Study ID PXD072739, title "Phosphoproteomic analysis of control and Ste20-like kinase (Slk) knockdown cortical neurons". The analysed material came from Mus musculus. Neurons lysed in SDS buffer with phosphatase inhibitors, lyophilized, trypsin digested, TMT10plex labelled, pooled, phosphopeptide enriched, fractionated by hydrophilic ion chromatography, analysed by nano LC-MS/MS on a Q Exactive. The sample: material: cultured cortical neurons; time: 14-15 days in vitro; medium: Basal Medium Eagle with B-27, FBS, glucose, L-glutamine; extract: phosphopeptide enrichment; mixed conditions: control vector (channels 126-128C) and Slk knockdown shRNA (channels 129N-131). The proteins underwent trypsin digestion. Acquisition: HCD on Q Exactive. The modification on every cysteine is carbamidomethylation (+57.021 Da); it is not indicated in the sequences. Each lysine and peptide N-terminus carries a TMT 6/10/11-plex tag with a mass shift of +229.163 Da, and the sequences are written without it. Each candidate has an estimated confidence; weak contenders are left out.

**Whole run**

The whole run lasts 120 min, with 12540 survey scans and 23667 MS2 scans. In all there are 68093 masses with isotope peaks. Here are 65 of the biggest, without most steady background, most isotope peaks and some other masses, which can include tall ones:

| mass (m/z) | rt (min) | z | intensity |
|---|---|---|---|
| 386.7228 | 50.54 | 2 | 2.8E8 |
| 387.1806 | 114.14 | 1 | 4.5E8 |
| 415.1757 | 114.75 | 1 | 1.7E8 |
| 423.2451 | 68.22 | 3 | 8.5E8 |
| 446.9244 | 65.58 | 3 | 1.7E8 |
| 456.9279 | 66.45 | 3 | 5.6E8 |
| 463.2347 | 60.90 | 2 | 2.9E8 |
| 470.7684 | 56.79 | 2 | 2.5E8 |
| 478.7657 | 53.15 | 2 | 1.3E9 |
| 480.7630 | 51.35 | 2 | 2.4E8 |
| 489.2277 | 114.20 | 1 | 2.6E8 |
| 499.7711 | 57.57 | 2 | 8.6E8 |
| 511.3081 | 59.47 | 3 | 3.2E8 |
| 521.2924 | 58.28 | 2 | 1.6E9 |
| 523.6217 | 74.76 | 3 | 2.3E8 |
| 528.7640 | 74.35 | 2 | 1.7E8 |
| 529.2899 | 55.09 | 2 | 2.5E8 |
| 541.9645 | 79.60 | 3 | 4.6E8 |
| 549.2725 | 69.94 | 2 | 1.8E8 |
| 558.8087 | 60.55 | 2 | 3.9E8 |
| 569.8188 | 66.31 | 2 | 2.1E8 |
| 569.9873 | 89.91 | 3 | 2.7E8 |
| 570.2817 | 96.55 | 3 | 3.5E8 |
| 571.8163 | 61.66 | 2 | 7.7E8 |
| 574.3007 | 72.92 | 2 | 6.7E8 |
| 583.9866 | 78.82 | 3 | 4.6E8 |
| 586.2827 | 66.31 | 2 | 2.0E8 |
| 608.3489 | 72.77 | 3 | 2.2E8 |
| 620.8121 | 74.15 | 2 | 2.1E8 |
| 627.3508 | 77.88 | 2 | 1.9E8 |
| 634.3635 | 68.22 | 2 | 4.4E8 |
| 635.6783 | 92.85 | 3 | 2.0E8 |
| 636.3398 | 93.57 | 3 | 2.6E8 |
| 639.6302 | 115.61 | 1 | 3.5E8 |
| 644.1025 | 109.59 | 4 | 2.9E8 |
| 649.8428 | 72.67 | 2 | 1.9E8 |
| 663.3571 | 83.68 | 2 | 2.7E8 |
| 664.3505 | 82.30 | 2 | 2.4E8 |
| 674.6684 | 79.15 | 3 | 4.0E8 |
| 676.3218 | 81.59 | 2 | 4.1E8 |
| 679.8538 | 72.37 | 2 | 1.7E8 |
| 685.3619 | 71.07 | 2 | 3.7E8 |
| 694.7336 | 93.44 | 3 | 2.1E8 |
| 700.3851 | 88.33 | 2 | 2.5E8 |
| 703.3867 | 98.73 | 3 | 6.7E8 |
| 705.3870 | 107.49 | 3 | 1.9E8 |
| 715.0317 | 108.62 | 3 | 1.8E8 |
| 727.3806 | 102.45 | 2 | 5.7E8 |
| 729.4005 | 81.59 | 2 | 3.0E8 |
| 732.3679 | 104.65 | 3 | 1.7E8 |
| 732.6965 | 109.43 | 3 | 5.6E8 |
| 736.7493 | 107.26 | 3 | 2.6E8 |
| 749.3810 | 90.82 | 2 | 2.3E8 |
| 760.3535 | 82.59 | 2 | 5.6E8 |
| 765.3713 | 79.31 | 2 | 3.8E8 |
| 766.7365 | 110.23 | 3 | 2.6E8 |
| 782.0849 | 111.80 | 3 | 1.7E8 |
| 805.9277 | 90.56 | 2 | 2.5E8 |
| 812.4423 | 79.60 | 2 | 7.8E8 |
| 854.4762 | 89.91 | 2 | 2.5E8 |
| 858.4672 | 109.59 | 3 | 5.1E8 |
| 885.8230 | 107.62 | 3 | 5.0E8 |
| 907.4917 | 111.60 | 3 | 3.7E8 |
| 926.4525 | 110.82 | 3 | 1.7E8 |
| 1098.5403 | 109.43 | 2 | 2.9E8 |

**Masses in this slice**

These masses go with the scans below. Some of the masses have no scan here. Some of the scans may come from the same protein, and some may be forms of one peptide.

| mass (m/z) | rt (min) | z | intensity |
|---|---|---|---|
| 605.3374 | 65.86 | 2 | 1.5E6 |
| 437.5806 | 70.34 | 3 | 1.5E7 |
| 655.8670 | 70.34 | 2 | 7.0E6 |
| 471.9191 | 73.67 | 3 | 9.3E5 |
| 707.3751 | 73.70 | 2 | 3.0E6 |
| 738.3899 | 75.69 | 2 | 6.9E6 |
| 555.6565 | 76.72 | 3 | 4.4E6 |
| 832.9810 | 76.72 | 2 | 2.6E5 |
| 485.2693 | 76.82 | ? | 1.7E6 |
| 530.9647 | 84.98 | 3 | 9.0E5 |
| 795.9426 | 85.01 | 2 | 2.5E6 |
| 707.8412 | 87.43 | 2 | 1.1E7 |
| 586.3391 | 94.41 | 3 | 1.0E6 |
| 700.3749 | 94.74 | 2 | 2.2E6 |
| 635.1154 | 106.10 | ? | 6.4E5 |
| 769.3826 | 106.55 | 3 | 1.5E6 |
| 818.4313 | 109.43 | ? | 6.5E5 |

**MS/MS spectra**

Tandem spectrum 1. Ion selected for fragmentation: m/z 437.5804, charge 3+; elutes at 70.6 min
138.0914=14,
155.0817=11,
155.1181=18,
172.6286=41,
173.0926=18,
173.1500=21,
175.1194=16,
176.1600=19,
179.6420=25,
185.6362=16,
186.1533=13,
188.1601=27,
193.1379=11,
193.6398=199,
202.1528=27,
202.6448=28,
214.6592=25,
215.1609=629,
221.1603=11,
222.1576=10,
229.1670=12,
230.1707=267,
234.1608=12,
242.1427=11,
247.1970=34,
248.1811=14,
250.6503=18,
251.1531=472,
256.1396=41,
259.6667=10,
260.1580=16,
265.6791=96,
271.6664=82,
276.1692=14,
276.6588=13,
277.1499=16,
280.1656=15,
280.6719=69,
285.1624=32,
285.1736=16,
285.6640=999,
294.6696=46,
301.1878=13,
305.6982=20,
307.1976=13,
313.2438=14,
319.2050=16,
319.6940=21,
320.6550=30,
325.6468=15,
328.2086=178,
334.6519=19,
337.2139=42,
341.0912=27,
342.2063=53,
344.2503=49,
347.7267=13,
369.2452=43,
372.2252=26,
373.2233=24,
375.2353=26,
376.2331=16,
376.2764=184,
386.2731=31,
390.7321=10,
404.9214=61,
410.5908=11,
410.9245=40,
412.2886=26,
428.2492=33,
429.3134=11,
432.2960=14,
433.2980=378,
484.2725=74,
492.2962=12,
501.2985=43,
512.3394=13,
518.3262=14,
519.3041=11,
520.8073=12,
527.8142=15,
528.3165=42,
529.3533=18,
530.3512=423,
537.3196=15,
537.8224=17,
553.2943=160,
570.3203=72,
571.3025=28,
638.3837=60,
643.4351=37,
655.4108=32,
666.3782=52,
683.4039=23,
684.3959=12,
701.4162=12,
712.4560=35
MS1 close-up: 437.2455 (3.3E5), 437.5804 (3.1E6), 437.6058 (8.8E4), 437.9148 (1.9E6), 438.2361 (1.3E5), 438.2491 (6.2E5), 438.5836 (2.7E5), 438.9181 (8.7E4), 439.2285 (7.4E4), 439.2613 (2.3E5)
Best candidate: RDS(ph)LPGK (confidence 99%)
What each peak is:
376.2764	y1
433.2980	y2
530.3512	y3
265.6791	y3²⁺
643.4351	y4
386.2731	b1
193.6398	b1²⁺
501.2985	b2
251.1531	b2²⁺
334.6519	b3²⁺
512.3394	y3-H2O
712.4560	y5-H3PO4
484.2725	b2-NH3
570.3203	b3-H3PO4
285.6640	b3-H3PO4²⁺
325.6468	b3-H2O²⁺
683.4039	b4-H3PO4
342.2063	b4-H3PO4²⁺
390.7321	b5-H3PO4²⁺
404.9214	prec-H3PO4³⁺
155.0817	internal PG
230.1707	whole tag

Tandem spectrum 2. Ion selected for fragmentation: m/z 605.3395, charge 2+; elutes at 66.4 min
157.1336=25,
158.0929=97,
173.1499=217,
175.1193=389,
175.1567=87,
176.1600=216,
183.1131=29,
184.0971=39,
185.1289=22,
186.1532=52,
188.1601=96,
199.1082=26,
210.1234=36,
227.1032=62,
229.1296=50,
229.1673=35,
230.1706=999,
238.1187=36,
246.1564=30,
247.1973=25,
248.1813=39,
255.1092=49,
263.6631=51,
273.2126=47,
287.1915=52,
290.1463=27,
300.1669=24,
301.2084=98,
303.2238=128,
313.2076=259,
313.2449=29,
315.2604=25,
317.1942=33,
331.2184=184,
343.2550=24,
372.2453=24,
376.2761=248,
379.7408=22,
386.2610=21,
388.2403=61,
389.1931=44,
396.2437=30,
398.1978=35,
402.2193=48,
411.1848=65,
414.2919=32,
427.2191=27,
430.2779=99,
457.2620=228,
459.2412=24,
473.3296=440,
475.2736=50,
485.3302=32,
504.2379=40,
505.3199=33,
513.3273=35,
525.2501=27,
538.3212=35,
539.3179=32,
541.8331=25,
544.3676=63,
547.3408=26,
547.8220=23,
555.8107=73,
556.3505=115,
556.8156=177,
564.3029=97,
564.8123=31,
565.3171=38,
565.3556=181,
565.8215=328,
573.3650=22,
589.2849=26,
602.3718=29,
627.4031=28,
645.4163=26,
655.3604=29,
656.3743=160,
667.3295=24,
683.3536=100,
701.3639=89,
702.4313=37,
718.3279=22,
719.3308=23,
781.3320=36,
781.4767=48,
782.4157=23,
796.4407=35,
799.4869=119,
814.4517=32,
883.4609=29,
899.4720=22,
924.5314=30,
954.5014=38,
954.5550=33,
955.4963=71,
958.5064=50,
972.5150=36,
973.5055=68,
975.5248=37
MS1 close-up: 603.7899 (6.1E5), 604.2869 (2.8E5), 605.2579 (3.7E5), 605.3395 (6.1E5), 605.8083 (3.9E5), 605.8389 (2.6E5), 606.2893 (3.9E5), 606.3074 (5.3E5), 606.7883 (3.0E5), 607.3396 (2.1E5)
Best candidate: T(ph)PGTAPK (confidence 99%)
What each peak is:
376.2761	y1
473.3296	y2
544.3676	y3
645.4163	y4
702.4313	y5
799.4869	y6
411.1848	b1
627.4031	y4-H2O
781.4767	y6-H2O
719.3308	b5-H2O
556.3505	prec-H3PO4²⁺
230.1706	whole tag

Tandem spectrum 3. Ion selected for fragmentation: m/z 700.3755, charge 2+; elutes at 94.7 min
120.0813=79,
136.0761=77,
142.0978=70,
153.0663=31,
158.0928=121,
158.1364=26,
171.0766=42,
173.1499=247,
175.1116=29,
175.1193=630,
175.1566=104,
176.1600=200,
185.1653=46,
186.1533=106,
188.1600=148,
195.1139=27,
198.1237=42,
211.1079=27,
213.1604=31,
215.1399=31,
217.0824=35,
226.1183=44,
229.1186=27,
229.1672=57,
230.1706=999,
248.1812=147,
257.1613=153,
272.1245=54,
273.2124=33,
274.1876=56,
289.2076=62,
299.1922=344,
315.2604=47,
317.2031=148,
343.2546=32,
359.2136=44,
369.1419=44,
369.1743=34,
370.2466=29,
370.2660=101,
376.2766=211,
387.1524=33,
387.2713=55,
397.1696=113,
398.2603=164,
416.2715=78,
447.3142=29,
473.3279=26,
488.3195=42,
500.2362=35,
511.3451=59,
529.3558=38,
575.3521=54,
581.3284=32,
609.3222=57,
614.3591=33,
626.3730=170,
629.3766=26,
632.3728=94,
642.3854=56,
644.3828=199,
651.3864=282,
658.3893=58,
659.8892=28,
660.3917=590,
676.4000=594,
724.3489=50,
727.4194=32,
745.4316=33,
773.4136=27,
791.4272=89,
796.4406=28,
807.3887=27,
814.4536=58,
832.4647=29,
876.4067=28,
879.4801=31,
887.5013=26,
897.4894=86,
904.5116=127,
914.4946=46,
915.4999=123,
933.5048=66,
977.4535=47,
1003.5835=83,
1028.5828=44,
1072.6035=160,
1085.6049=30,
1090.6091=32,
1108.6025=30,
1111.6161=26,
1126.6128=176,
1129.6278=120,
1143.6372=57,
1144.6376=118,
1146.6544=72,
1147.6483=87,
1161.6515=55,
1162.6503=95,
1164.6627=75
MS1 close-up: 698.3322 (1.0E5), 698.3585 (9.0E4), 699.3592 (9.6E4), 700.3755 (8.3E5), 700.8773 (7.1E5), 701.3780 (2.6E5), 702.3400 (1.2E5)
Best candidate: S(ph)VIDTSTIVR (confidence 99%)
What each peak is:
175.1193	y1
274.1876	y2
387.2713	y3
488.3195	y4
575.3521	y5
676.4000	y6
791.4272	y7
904.5116	y8
1003.5835	y9
397.1696	b1
609.3222	b3
724.3489	b4
158.0928	y1-NH3
257.1613	y2-NH3
370.2466	y3-NH3
658.3893	y6-H2O
773.4136	y7-H2O
398.2603	b2-H3PO4
511.3451	b3-H3PO4
626.3730	b4-H3PO4
727.4194	b5-H3PO4
807.3887	b5-H2O
814.4536	b6-H3PO4
915.4999	b7-H3PO4
1028.5828	b8-H3PO4
369.1743	a1
581.3284	a3
651.3864	prec-H3PO4²⁺
230.1706	whole tag

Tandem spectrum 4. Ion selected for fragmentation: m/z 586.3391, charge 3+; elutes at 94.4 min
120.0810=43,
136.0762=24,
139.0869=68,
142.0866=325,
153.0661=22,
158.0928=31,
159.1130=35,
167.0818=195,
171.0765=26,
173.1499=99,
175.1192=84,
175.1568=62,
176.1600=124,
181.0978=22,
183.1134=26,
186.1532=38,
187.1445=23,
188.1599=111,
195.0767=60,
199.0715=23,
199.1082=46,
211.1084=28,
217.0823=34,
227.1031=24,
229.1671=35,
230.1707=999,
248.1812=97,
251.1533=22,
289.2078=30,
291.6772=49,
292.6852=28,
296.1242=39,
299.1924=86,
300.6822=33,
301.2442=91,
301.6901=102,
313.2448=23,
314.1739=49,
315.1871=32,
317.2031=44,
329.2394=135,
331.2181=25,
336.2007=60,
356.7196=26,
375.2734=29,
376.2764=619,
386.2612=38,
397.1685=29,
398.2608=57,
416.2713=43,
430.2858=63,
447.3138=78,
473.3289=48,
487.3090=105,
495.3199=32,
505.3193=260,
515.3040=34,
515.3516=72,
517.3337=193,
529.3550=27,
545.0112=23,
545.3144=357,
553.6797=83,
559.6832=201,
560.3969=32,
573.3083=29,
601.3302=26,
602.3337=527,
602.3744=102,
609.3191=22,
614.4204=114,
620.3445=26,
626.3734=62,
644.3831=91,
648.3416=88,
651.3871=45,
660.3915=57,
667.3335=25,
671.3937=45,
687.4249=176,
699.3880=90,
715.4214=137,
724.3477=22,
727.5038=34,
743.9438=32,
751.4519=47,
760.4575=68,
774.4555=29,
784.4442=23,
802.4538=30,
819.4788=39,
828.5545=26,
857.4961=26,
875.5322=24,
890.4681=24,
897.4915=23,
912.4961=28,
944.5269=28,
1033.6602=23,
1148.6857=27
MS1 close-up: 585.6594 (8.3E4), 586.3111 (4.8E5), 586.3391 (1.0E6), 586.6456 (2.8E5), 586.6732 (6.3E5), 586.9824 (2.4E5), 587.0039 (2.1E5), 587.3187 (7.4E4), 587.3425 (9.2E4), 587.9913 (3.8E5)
Compared with scan 3, this peptide measures about 357.26 Da heavier. Shared peaks include scan 3's b1, b3 and b4. Moved by the same mass: scan 3's y6 to 1033.6602 (y7 here), y7 to 1148.6857 (y8 here).
Best candidate: S(ph)VIDTSTIVRK (confidence 98%)
What each peak is:
376.2764	y1
1033.6602	y7
517.3337	y7²⁺
1148.6857	y8
397.1685	b1
609.3191	b3
724.3477	b4
515.3516	y2-NH3
614.4204	y3-NH3
727.5038	y4-NH3
828.5545	y5-NH3
398.2608	b2-H3PO4
626.3734	b4-H3PO4
553.6797	prec-H3PO4³⁺
230.1707	whole tag

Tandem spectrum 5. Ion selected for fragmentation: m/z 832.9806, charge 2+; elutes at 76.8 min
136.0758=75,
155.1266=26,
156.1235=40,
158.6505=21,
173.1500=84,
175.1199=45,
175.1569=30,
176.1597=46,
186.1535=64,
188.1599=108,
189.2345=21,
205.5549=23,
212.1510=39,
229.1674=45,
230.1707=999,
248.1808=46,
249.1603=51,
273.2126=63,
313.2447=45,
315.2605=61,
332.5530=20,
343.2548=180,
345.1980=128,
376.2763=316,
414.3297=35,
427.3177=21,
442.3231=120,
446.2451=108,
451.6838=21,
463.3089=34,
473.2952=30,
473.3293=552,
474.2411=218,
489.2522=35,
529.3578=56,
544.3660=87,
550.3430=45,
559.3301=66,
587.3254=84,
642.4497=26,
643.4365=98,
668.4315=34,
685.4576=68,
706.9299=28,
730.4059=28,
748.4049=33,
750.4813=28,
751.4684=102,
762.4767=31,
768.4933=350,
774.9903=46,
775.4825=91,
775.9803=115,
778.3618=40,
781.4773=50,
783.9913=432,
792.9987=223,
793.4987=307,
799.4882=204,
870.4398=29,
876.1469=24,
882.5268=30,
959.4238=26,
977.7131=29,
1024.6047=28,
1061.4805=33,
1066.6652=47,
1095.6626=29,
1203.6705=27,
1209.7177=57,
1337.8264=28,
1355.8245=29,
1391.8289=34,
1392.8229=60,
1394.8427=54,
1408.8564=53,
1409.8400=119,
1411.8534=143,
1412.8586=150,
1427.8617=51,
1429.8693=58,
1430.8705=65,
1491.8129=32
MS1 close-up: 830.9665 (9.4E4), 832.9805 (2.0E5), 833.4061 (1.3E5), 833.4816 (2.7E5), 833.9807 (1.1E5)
Relative to scan 2, the neutral mass is about 455.28 Da heavier. The peaks in common include scan 2's y1, y2, y3 and y6.
Best candidate: LVSRT(ph)PGTAPK (confidence 99%)
What each peak is:
376.2763	y1
473.3293	y2
544.3660	y3
799.4882	y6
343.2548	b1
442.3231	b2
529.3578	b3
685.4576	b4
781.4773	y6-H2O
882.5268	y7-H3PO4
668.4315	b4-NH3
768.4933	b5-H3PO4
315.2605	a1
414.3297	a2
783.9913	prec-H3PO4²⁺
230.1707	whole tag

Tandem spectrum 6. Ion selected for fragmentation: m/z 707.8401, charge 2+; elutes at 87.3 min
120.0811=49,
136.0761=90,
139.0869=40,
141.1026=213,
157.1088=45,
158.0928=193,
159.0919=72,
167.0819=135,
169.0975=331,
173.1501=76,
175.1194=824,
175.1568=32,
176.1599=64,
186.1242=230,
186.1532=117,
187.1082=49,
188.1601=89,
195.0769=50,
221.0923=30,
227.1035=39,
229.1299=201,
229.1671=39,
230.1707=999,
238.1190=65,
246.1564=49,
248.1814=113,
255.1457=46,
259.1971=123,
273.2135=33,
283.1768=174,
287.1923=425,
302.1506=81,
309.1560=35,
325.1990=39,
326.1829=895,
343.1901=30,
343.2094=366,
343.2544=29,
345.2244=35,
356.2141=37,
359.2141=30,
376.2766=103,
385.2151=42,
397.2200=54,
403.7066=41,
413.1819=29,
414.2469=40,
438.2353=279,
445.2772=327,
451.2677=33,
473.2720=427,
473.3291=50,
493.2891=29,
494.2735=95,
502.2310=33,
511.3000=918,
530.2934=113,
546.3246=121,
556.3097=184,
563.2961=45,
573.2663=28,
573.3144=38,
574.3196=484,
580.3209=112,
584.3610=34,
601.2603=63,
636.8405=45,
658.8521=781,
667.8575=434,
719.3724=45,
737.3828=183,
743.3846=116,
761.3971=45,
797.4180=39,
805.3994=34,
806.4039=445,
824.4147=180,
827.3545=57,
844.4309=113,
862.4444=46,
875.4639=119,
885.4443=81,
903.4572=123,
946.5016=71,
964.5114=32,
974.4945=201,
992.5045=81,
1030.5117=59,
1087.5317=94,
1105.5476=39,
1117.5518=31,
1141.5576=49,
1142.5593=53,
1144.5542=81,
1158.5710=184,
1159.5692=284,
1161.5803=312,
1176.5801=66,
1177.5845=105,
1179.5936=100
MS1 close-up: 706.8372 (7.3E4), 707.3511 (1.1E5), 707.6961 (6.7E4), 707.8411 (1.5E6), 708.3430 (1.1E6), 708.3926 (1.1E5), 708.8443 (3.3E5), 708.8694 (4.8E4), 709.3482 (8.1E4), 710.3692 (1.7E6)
Best candidate: GWTYS(ph)PAPAR (confidence 99%)
What each peak is:
175.1194	y1
246.1564	y2
343.2094	y3
414.2469	y4
511.3000	y5
287.1923	b1
473.2720	b2
574.3196	b3
737.3828	b4
157.1088	y1-H2O
158.0928	y1-NH3
229.1299	y2-NH3
325.1990	y3-H2O
326.1829	y3-NH3
397.2200	y4-NH3
494.2735	y5-NH3
580.3209	y6-H3PO4
743.3846	y7-H3PO4
844.4309	y8-H3PO4
1030.5117	y9-H3PO4
556.3097	b3-H2O
719.3724	b4-H2O
806.4039	b5-H3PO4
903.4572	b6-H3PO4
974.4945	b7-H3PO4
259.1971	a1
445.2772	a2
546.3246	a3
658.8521	prec-H3PO4²⁺
141.1026	internal PA-CO
169.0975	internal PA
136.0761	imm. Y
159.0919	imm. W
230.1707	whole tag

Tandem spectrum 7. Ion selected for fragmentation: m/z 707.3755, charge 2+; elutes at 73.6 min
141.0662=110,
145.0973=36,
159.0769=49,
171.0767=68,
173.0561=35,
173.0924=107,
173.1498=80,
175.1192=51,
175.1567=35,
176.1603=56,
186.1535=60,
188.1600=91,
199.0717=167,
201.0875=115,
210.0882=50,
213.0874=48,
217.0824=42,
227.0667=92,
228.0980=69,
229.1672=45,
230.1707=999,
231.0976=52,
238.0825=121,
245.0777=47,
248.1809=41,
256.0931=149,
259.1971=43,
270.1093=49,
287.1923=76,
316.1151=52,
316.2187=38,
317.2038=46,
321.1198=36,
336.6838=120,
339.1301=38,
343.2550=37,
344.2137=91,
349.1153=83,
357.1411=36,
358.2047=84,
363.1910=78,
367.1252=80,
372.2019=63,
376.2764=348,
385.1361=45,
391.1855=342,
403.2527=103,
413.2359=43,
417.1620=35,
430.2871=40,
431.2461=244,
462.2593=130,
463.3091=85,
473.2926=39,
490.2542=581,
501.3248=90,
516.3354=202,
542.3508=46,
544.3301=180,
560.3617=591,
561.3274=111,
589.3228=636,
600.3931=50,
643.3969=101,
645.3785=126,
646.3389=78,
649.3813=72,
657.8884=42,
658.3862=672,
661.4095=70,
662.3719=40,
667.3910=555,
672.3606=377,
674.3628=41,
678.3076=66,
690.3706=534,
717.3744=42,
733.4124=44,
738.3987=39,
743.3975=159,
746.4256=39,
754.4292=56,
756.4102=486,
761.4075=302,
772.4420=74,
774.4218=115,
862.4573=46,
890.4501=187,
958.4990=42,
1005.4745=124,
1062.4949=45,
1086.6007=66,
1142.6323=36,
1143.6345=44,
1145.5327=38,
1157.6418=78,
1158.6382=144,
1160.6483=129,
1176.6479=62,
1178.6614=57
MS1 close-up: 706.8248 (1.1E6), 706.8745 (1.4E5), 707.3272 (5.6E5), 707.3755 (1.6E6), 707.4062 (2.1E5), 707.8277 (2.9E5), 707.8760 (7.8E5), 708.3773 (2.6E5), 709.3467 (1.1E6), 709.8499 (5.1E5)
Best candidate: GGSLET(ph)PSK (confidence 99%)
What each peak is:
376.2764	y1
463.3091	y2
560.3617	y3
287.1923	b1
344.2137	b2
431.2461	b3
544.3301	b4
542.3508	y3-H2O
643.3969	y4-H3PO4
772.4420	y5-H3PO4
413.2359	b3-H2O
756.4102	b6-H3PO4
259.1971	a1
316.2187	a2
403.2527	a3
516.3354	a4
658.3862	prec-H3PO4²⁺
230.1707	whole tag

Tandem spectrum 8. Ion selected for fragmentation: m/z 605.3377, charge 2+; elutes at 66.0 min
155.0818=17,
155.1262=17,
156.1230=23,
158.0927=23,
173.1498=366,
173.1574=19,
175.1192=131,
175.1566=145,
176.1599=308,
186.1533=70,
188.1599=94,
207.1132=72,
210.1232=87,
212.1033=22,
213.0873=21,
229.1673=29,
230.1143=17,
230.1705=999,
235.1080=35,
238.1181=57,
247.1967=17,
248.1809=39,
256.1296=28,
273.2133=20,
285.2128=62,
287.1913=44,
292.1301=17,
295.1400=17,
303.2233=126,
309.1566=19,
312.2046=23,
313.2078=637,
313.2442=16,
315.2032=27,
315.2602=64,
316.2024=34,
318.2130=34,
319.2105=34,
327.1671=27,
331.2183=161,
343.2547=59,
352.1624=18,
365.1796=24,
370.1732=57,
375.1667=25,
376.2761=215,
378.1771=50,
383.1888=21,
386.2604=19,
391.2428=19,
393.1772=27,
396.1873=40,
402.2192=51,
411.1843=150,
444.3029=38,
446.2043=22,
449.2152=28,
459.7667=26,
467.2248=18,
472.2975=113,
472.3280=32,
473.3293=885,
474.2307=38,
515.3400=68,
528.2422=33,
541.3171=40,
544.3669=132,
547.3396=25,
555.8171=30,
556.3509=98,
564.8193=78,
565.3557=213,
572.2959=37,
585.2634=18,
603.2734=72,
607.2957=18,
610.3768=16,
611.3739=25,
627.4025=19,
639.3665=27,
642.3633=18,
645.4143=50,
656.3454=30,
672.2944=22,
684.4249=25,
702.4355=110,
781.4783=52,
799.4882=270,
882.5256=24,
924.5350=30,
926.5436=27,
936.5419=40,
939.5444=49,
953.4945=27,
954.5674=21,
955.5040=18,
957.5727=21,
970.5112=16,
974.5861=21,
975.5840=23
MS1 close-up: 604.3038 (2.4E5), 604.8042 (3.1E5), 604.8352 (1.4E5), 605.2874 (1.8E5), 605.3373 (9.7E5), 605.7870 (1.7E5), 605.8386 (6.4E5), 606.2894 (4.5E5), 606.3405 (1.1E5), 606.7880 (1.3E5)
Same precursor as scan 2 and at about the same time. The peaks in common include that scan's b1, y1, y2, y3, y4, y5 and y6.
Best candidate: T(ph)PGTAPK (confidence 99%)
What each peak is:
376.2761	y1
473.3293	y2
544.3669	y3
645.4143	y4
702.4355	y5
799.4882	y6
411.1843	b1
627.4025	y4-H2O
684.4249	y5-H2O
781.4783	y6-H2O
391.2428	y6-H2O²⁺
639.3665	b5-H3PO4
383.1888	a1
556.3509	prec-H3PO4²⁺
212.1033	internal GTA-H2O
230.1143	internal GTA
238.1181	internal PGT-H2O
256.1296	internal PGT
327.1671	internal PGTA
230.1705	whole tag

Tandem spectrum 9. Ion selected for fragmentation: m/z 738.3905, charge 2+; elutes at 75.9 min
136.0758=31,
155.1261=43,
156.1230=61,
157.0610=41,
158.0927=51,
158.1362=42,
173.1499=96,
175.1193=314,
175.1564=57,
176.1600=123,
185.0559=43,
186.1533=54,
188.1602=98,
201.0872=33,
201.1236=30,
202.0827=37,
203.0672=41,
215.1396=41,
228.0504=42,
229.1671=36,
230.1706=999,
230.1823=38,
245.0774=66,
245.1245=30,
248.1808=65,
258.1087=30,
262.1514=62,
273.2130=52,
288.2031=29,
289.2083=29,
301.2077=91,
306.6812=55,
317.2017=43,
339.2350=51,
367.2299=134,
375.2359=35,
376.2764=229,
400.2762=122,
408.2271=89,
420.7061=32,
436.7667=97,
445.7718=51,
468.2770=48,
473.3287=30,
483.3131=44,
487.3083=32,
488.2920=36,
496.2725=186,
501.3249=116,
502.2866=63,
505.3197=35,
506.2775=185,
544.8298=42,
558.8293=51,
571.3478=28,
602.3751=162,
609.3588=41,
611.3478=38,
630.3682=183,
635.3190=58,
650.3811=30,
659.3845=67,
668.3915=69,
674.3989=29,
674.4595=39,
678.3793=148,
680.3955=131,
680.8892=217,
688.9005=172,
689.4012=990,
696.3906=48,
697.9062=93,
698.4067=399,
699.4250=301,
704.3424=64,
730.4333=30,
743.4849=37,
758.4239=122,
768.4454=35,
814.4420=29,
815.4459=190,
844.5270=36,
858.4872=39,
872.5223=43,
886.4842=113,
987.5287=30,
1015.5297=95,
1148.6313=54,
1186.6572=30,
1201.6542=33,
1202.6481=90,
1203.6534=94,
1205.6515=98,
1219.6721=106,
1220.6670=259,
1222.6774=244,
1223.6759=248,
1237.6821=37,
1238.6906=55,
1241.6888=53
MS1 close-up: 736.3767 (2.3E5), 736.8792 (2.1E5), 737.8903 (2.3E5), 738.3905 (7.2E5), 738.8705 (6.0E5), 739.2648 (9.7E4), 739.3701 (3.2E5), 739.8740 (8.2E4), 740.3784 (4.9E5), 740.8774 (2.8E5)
Best candidate: SKS(ph)EMLSR (confidence 99%)
What each peak is:
175.1193	y1
262.1514	y2
375.2359	y3
506.2775	y4
635.3190	y5
317.2017	b1
674.4595	b2
158.0927	y1-NH3
245.1245	y2-NH3
704.3424	y6-H3PO4
743.4849	b3-H3PO4
872.5223	b4-H3PO4
436.7667	b4-H3PO4²⁺
502.2866	b5-H3PO4²⁺
558.8293	b6-H3PO4²⁺
289.2083	a1
689.4012	prec-H3PO4²⁺
230.1706	whole tag

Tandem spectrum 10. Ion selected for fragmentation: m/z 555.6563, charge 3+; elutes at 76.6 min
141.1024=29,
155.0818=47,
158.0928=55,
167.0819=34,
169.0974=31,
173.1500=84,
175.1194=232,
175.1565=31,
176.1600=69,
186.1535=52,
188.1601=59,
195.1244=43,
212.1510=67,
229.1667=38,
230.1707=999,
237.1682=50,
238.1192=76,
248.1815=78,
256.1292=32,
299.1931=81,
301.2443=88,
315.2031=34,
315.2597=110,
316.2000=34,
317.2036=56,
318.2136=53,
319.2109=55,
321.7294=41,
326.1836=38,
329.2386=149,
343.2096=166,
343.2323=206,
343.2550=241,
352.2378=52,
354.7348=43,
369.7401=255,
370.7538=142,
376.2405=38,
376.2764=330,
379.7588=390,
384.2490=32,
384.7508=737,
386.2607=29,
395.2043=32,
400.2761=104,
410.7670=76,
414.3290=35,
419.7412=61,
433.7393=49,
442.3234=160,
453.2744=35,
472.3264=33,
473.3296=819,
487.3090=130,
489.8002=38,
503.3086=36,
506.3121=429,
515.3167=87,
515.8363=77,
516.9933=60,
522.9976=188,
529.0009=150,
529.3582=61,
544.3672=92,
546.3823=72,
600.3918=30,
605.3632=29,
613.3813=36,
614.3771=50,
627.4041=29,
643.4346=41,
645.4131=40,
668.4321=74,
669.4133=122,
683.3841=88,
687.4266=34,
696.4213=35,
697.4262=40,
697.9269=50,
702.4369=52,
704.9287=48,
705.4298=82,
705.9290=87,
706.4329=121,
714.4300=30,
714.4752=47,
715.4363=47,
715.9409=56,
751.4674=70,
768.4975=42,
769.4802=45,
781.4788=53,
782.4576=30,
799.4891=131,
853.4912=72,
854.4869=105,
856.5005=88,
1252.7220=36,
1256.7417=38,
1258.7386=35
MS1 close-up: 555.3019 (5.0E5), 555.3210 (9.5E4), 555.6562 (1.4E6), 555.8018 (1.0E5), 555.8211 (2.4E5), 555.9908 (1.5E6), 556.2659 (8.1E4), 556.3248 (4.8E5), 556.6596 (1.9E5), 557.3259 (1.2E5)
Same neutral mass as scan 5, in a different charge state and at about the same time. Shared peaks include scan 5's b1, b2, b3, y1, y2, y3 and y6.
Best candidate: LVSRT(ph)PGTAPK (confidence 99%)
What each peak is:
376.2764	y1
473.3296	y2
237.1682	y2²⁺
544.3672	y3
645.4131	y4
702.4369	y5
799.4891	y6
343.2550	b1
442.3234	b2
529.3582	b3
343.2323	b4²⁺
433.7393	b5²⁺
627.4041	y4-H2O
343.2096	y5-NH3²⁺
781.4788	y6-H2O
782.4576	y6-NH3
668.4321	b4-NH3
768.4975	b5-H3PO4
384.7508	b5-H3PO4²⁺
315.2597	a1
414.3290	a2
522.9976	prec-H3PO4³⁺
238.1192	internal PGT-H2O
256.1292	internal PGT
230.1707	whole tag

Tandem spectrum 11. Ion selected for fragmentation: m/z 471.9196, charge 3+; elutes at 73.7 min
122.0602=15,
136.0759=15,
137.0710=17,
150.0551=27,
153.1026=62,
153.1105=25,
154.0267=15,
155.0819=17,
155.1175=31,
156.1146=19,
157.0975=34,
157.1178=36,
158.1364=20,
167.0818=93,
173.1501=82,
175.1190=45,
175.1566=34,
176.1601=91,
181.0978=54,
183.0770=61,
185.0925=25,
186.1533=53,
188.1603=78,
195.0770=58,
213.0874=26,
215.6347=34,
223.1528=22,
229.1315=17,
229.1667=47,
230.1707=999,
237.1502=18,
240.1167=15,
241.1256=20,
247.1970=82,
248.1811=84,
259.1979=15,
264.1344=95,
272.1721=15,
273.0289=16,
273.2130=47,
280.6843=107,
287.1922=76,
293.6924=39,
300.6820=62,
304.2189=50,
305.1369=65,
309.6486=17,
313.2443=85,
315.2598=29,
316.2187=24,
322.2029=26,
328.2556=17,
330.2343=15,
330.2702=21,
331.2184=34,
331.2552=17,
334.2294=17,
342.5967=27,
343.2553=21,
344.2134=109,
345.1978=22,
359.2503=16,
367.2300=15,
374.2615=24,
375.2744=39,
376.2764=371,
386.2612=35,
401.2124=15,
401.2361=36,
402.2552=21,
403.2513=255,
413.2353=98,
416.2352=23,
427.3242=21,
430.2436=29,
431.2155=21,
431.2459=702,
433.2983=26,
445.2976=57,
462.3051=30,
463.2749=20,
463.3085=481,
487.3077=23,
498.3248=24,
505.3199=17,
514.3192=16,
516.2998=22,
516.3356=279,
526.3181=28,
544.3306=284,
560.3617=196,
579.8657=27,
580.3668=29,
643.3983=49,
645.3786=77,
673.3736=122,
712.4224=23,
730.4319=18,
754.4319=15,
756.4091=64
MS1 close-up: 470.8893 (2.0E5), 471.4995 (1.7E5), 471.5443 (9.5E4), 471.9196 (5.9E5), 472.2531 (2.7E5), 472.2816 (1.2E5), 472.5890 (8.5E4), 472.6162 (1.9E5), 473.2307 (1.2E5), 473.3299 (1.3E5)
Same neutral mass as scan 7, in a different charge state and at about the same time. The peaks in common include scan 7's b1, b2, b3, b4, y1, y2 and y3.
Best candidate: GGSLET(ph)PSK (confidence 99%)
What each peak is:
376.2764	y1
463.3085	y2
560.3617	y3
280.6843	y3²⁺
287.1922	b1
344.2134	b2
431.2459	b3
544.3306	b4
673.3736	b5
359.2503	y1-NH3
445.2976	y2-H2O
223.1528	y2-H2O²⁺
272.1721	y3-NH3²⁺
643.3983	y4-H3PO4
322.2029	y4-H3PO4²⁺
413.2353	b3-H2O
526.3181	b4-H2O
756.4091	b6-H3PO4
259.1979	a1
316.2187	a2
403.2513	a3
516.3356	a4
645.3786	a5
157.0975	internal PS-CO
167.0818	internal PS-H2O
185.0925	internal PS
230.1707	whole tag

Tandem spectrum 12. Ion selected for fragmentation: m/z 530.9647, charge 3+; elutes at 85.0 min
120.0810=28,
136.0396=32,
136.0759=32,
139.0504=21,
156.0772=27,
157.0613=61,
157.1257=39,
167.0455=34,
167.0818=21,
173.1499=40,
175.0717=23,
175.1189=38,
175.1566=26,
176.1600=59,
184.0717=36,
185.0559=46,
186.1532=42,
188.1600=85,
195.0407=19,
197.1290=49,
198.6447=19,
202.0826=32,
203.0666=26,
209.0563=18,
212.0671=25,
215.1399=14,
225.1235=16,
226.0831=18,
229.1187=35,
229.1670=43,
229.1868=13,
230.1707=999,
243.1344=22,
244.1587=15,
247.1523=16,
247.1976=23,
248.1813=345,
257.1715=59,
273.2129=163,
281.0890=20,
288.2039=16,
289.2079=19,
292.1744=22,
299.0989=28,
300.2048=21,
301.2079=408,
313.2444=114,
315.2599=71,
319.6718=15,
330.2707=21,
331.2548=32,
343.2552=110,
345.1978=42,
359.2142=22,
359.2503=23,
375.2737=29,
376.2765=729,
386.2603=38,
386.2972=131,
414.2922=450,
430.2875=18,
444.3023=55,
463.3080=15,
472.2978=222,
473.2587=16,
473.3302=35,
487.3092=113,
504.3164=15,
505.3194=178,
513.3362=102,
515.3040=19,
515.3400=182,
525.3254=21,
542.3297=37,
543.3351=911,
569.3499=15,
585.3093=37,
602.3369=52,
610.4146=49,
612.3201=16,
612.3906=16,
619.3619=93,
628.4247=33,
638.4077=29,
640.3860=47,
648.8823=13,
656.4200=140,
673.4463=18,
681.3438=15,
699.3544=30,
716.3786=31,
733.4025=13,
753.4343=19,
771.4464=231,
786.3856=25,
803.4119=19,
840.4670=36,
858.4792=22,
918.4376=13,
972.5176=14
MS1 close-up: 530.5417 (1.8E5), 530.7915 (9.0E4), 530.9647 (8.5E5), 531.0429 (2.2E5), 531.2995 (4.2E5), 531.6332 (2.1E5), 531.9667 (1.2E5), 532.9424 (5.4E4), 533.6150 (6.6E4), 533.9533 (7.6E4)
Best candidate: ALELDSNNEK (confidence 99%)
What each peak is:
376.2765	y1
505.3194	y2
619.3619	y3
733.4025	y4
301.2079	b1
414.2922	b2
543.3351	b3
656.4200	b4
771.4464	b5
858.4792	b6
972.5176	b7
359.2503	y1-NH3
487.3092	y2-H2O
244.1587	y2-H2O²⁺
602.3369	y3-NH3
716.3786	y4-NH3
803.4119	y5-NH3
918.4376	y6-NH3
525.3254	b3-H2O
638.4077	b4-H2O
753.4343	b5-H2O
840.4670	b6-H2O
273.2129	a1
386.2972	a2
515.3400	a3
628.4247	a4
175.0717	internal DS-CO
184.0717	internal SN-H2O
185.0559	internal DS-H2O
202.0826	internal SN
203.0666	internal DS
215.1399	internal LE-CO
225.1235	internal LE-H2O
229.1187	internal LD
243.1344	internal LE
230.1707	whole tag

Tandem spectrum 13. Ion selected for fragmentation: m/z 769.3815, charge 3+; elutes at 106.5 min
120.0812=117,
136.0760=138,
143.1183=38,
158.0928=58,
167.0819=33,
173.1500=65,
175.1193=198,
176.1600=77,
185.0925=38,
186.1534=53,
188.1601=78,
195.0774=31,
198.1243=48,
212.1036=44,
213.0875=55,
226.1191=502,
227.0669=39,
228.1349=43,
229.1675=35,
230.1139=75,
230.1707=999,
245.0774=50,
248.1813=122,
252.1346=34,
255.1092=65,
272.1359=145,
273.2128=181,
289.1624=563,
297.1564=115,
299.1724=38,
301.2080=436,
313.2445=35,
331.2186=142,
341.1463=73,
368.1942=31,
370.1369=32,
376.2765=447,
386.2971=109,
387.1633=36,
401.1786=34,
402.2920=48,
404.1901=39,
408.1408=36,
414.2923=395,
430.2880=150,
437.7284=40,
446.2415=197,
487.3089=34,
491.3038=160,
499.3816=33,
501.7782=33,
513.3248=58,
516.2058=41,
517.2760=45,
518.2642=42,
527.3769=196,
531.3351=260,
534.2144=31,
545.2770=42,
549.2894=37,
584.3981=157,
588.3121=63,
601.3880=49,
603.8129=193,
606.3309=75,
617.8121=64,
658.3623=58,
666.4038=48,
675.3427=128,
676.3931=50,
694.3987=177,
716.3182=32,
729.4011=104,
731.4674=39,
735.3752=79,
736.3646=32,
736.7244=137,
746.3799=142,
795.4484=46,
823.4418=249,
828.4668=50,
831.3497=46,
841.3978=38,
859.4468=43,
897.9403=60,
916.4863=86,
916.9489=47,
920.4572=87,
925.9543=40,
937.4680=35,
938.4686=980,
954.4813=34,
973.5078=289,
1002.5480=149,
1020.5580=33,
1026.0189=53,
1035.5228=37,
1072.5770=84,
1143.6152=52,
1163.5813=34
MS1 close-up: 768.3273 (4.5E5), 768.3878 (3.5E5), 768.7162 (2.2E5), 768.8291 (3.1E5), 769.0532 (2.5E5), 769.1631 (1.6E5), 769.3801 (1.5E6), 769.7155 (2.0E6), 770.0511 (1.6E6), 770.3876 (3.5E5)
Best candidate: ALLGFS(ph)SDVTDREDDK (confidence 55%); else ALLGFSS(ph)DVTDREDDK (confidence 40%)
The fragments leave the site open.
What each peak is for the first candidate:
376.2765	y1
491.3038	y2
606.3309	y3
735.3752	y4
368.1942	y4²⁺
446.2415	y5²⁺
603.8129	y8²⁺
301.2080	b1
414.2923	b2
527.3769	b3
584.3981	b4
731.4674	b5
437.7284	y5-NH3²⁺
545.2770	y7-H2O²⁺
841.3978	y13-H3PO4²⁺
897.9403	y14-H3PO4²⁺
954.4813	y15-H3PO4²⁺
1002.5480	b8-H3PO4
916.9489	b15-H3PO4²⁺
273.2128	a1
386.2971	a2
499.3816	a3
736.7244	prec-H3PO4³⁺
401.1786	internal DRE
516.2058	internal DRED
120.0812	imm. F
230.1707	whole tag

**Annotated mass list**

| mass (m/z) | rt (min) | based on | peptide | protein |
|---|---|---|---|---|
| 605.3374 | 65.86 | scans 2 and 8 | T(ph)PGTAPK | Ildr2 |
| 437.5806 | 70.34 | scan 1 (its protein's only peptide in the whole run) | RDS(ph)LPGK | Kifap3 (rests on one peptide) |
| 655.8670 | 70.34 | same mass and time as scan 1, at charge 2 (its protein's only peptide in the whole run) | RDS(ph)LPGK | Kifap3 (rests on one peptide) |
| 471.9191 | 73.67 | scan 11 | GGSLET(ph)PSK | Ildr2 |
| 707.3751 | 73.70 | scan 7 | GGSLET(ph)PSK | Ildr2 |
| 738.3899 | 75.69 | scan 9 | SKS(ph)EMLSR | Ildr2 |
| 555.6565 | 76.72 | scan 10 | LVSRT(ph)PGTAPK | Ildr2 |
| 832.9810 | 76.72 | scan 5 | LVSRT(ph)PGTAPK | Ildr2 |
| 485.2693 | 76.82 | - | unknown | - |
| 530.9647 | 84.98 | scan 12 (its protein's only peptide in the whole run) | ALELDSNNEK | Fkbp4 (rests on one peptide) |
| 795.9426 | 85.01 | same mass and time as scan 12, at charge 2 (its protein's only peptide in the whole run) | ALELDSNNEK | Fkbp4 (rests on one peptide) |
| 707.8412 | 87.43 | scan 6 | GWTYS(ph)PAPAR | Ildr2 |
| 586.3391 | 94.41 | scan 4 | S(ph)VIDTSTIVRK | Strn |
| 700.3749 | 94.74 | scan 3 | S(ph)VIDTSTIVR | Strn |
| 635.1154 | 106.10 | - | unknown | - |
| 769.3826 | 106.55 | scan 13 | ALLGFS(ph)SDVTDREDDK (site uncertain) | Strn |
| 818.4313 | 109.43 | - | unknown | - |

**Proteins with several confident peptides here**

- Scans 2, 5, 6, 7, 8, 9, 10 and 11: 5 peptides of Immunoglobulin-like domain-containing receptor 2 (Ildr2, B5TVM2). These scans cover residues 422-429, 507-516, 528-538 and 560-568 of its 661 residues.
- Scans 3, 4 and 13: 3 peptides of Striatin (Strn, O55106). These scans cover residues 185-200 and 259-269 of its 780 residues.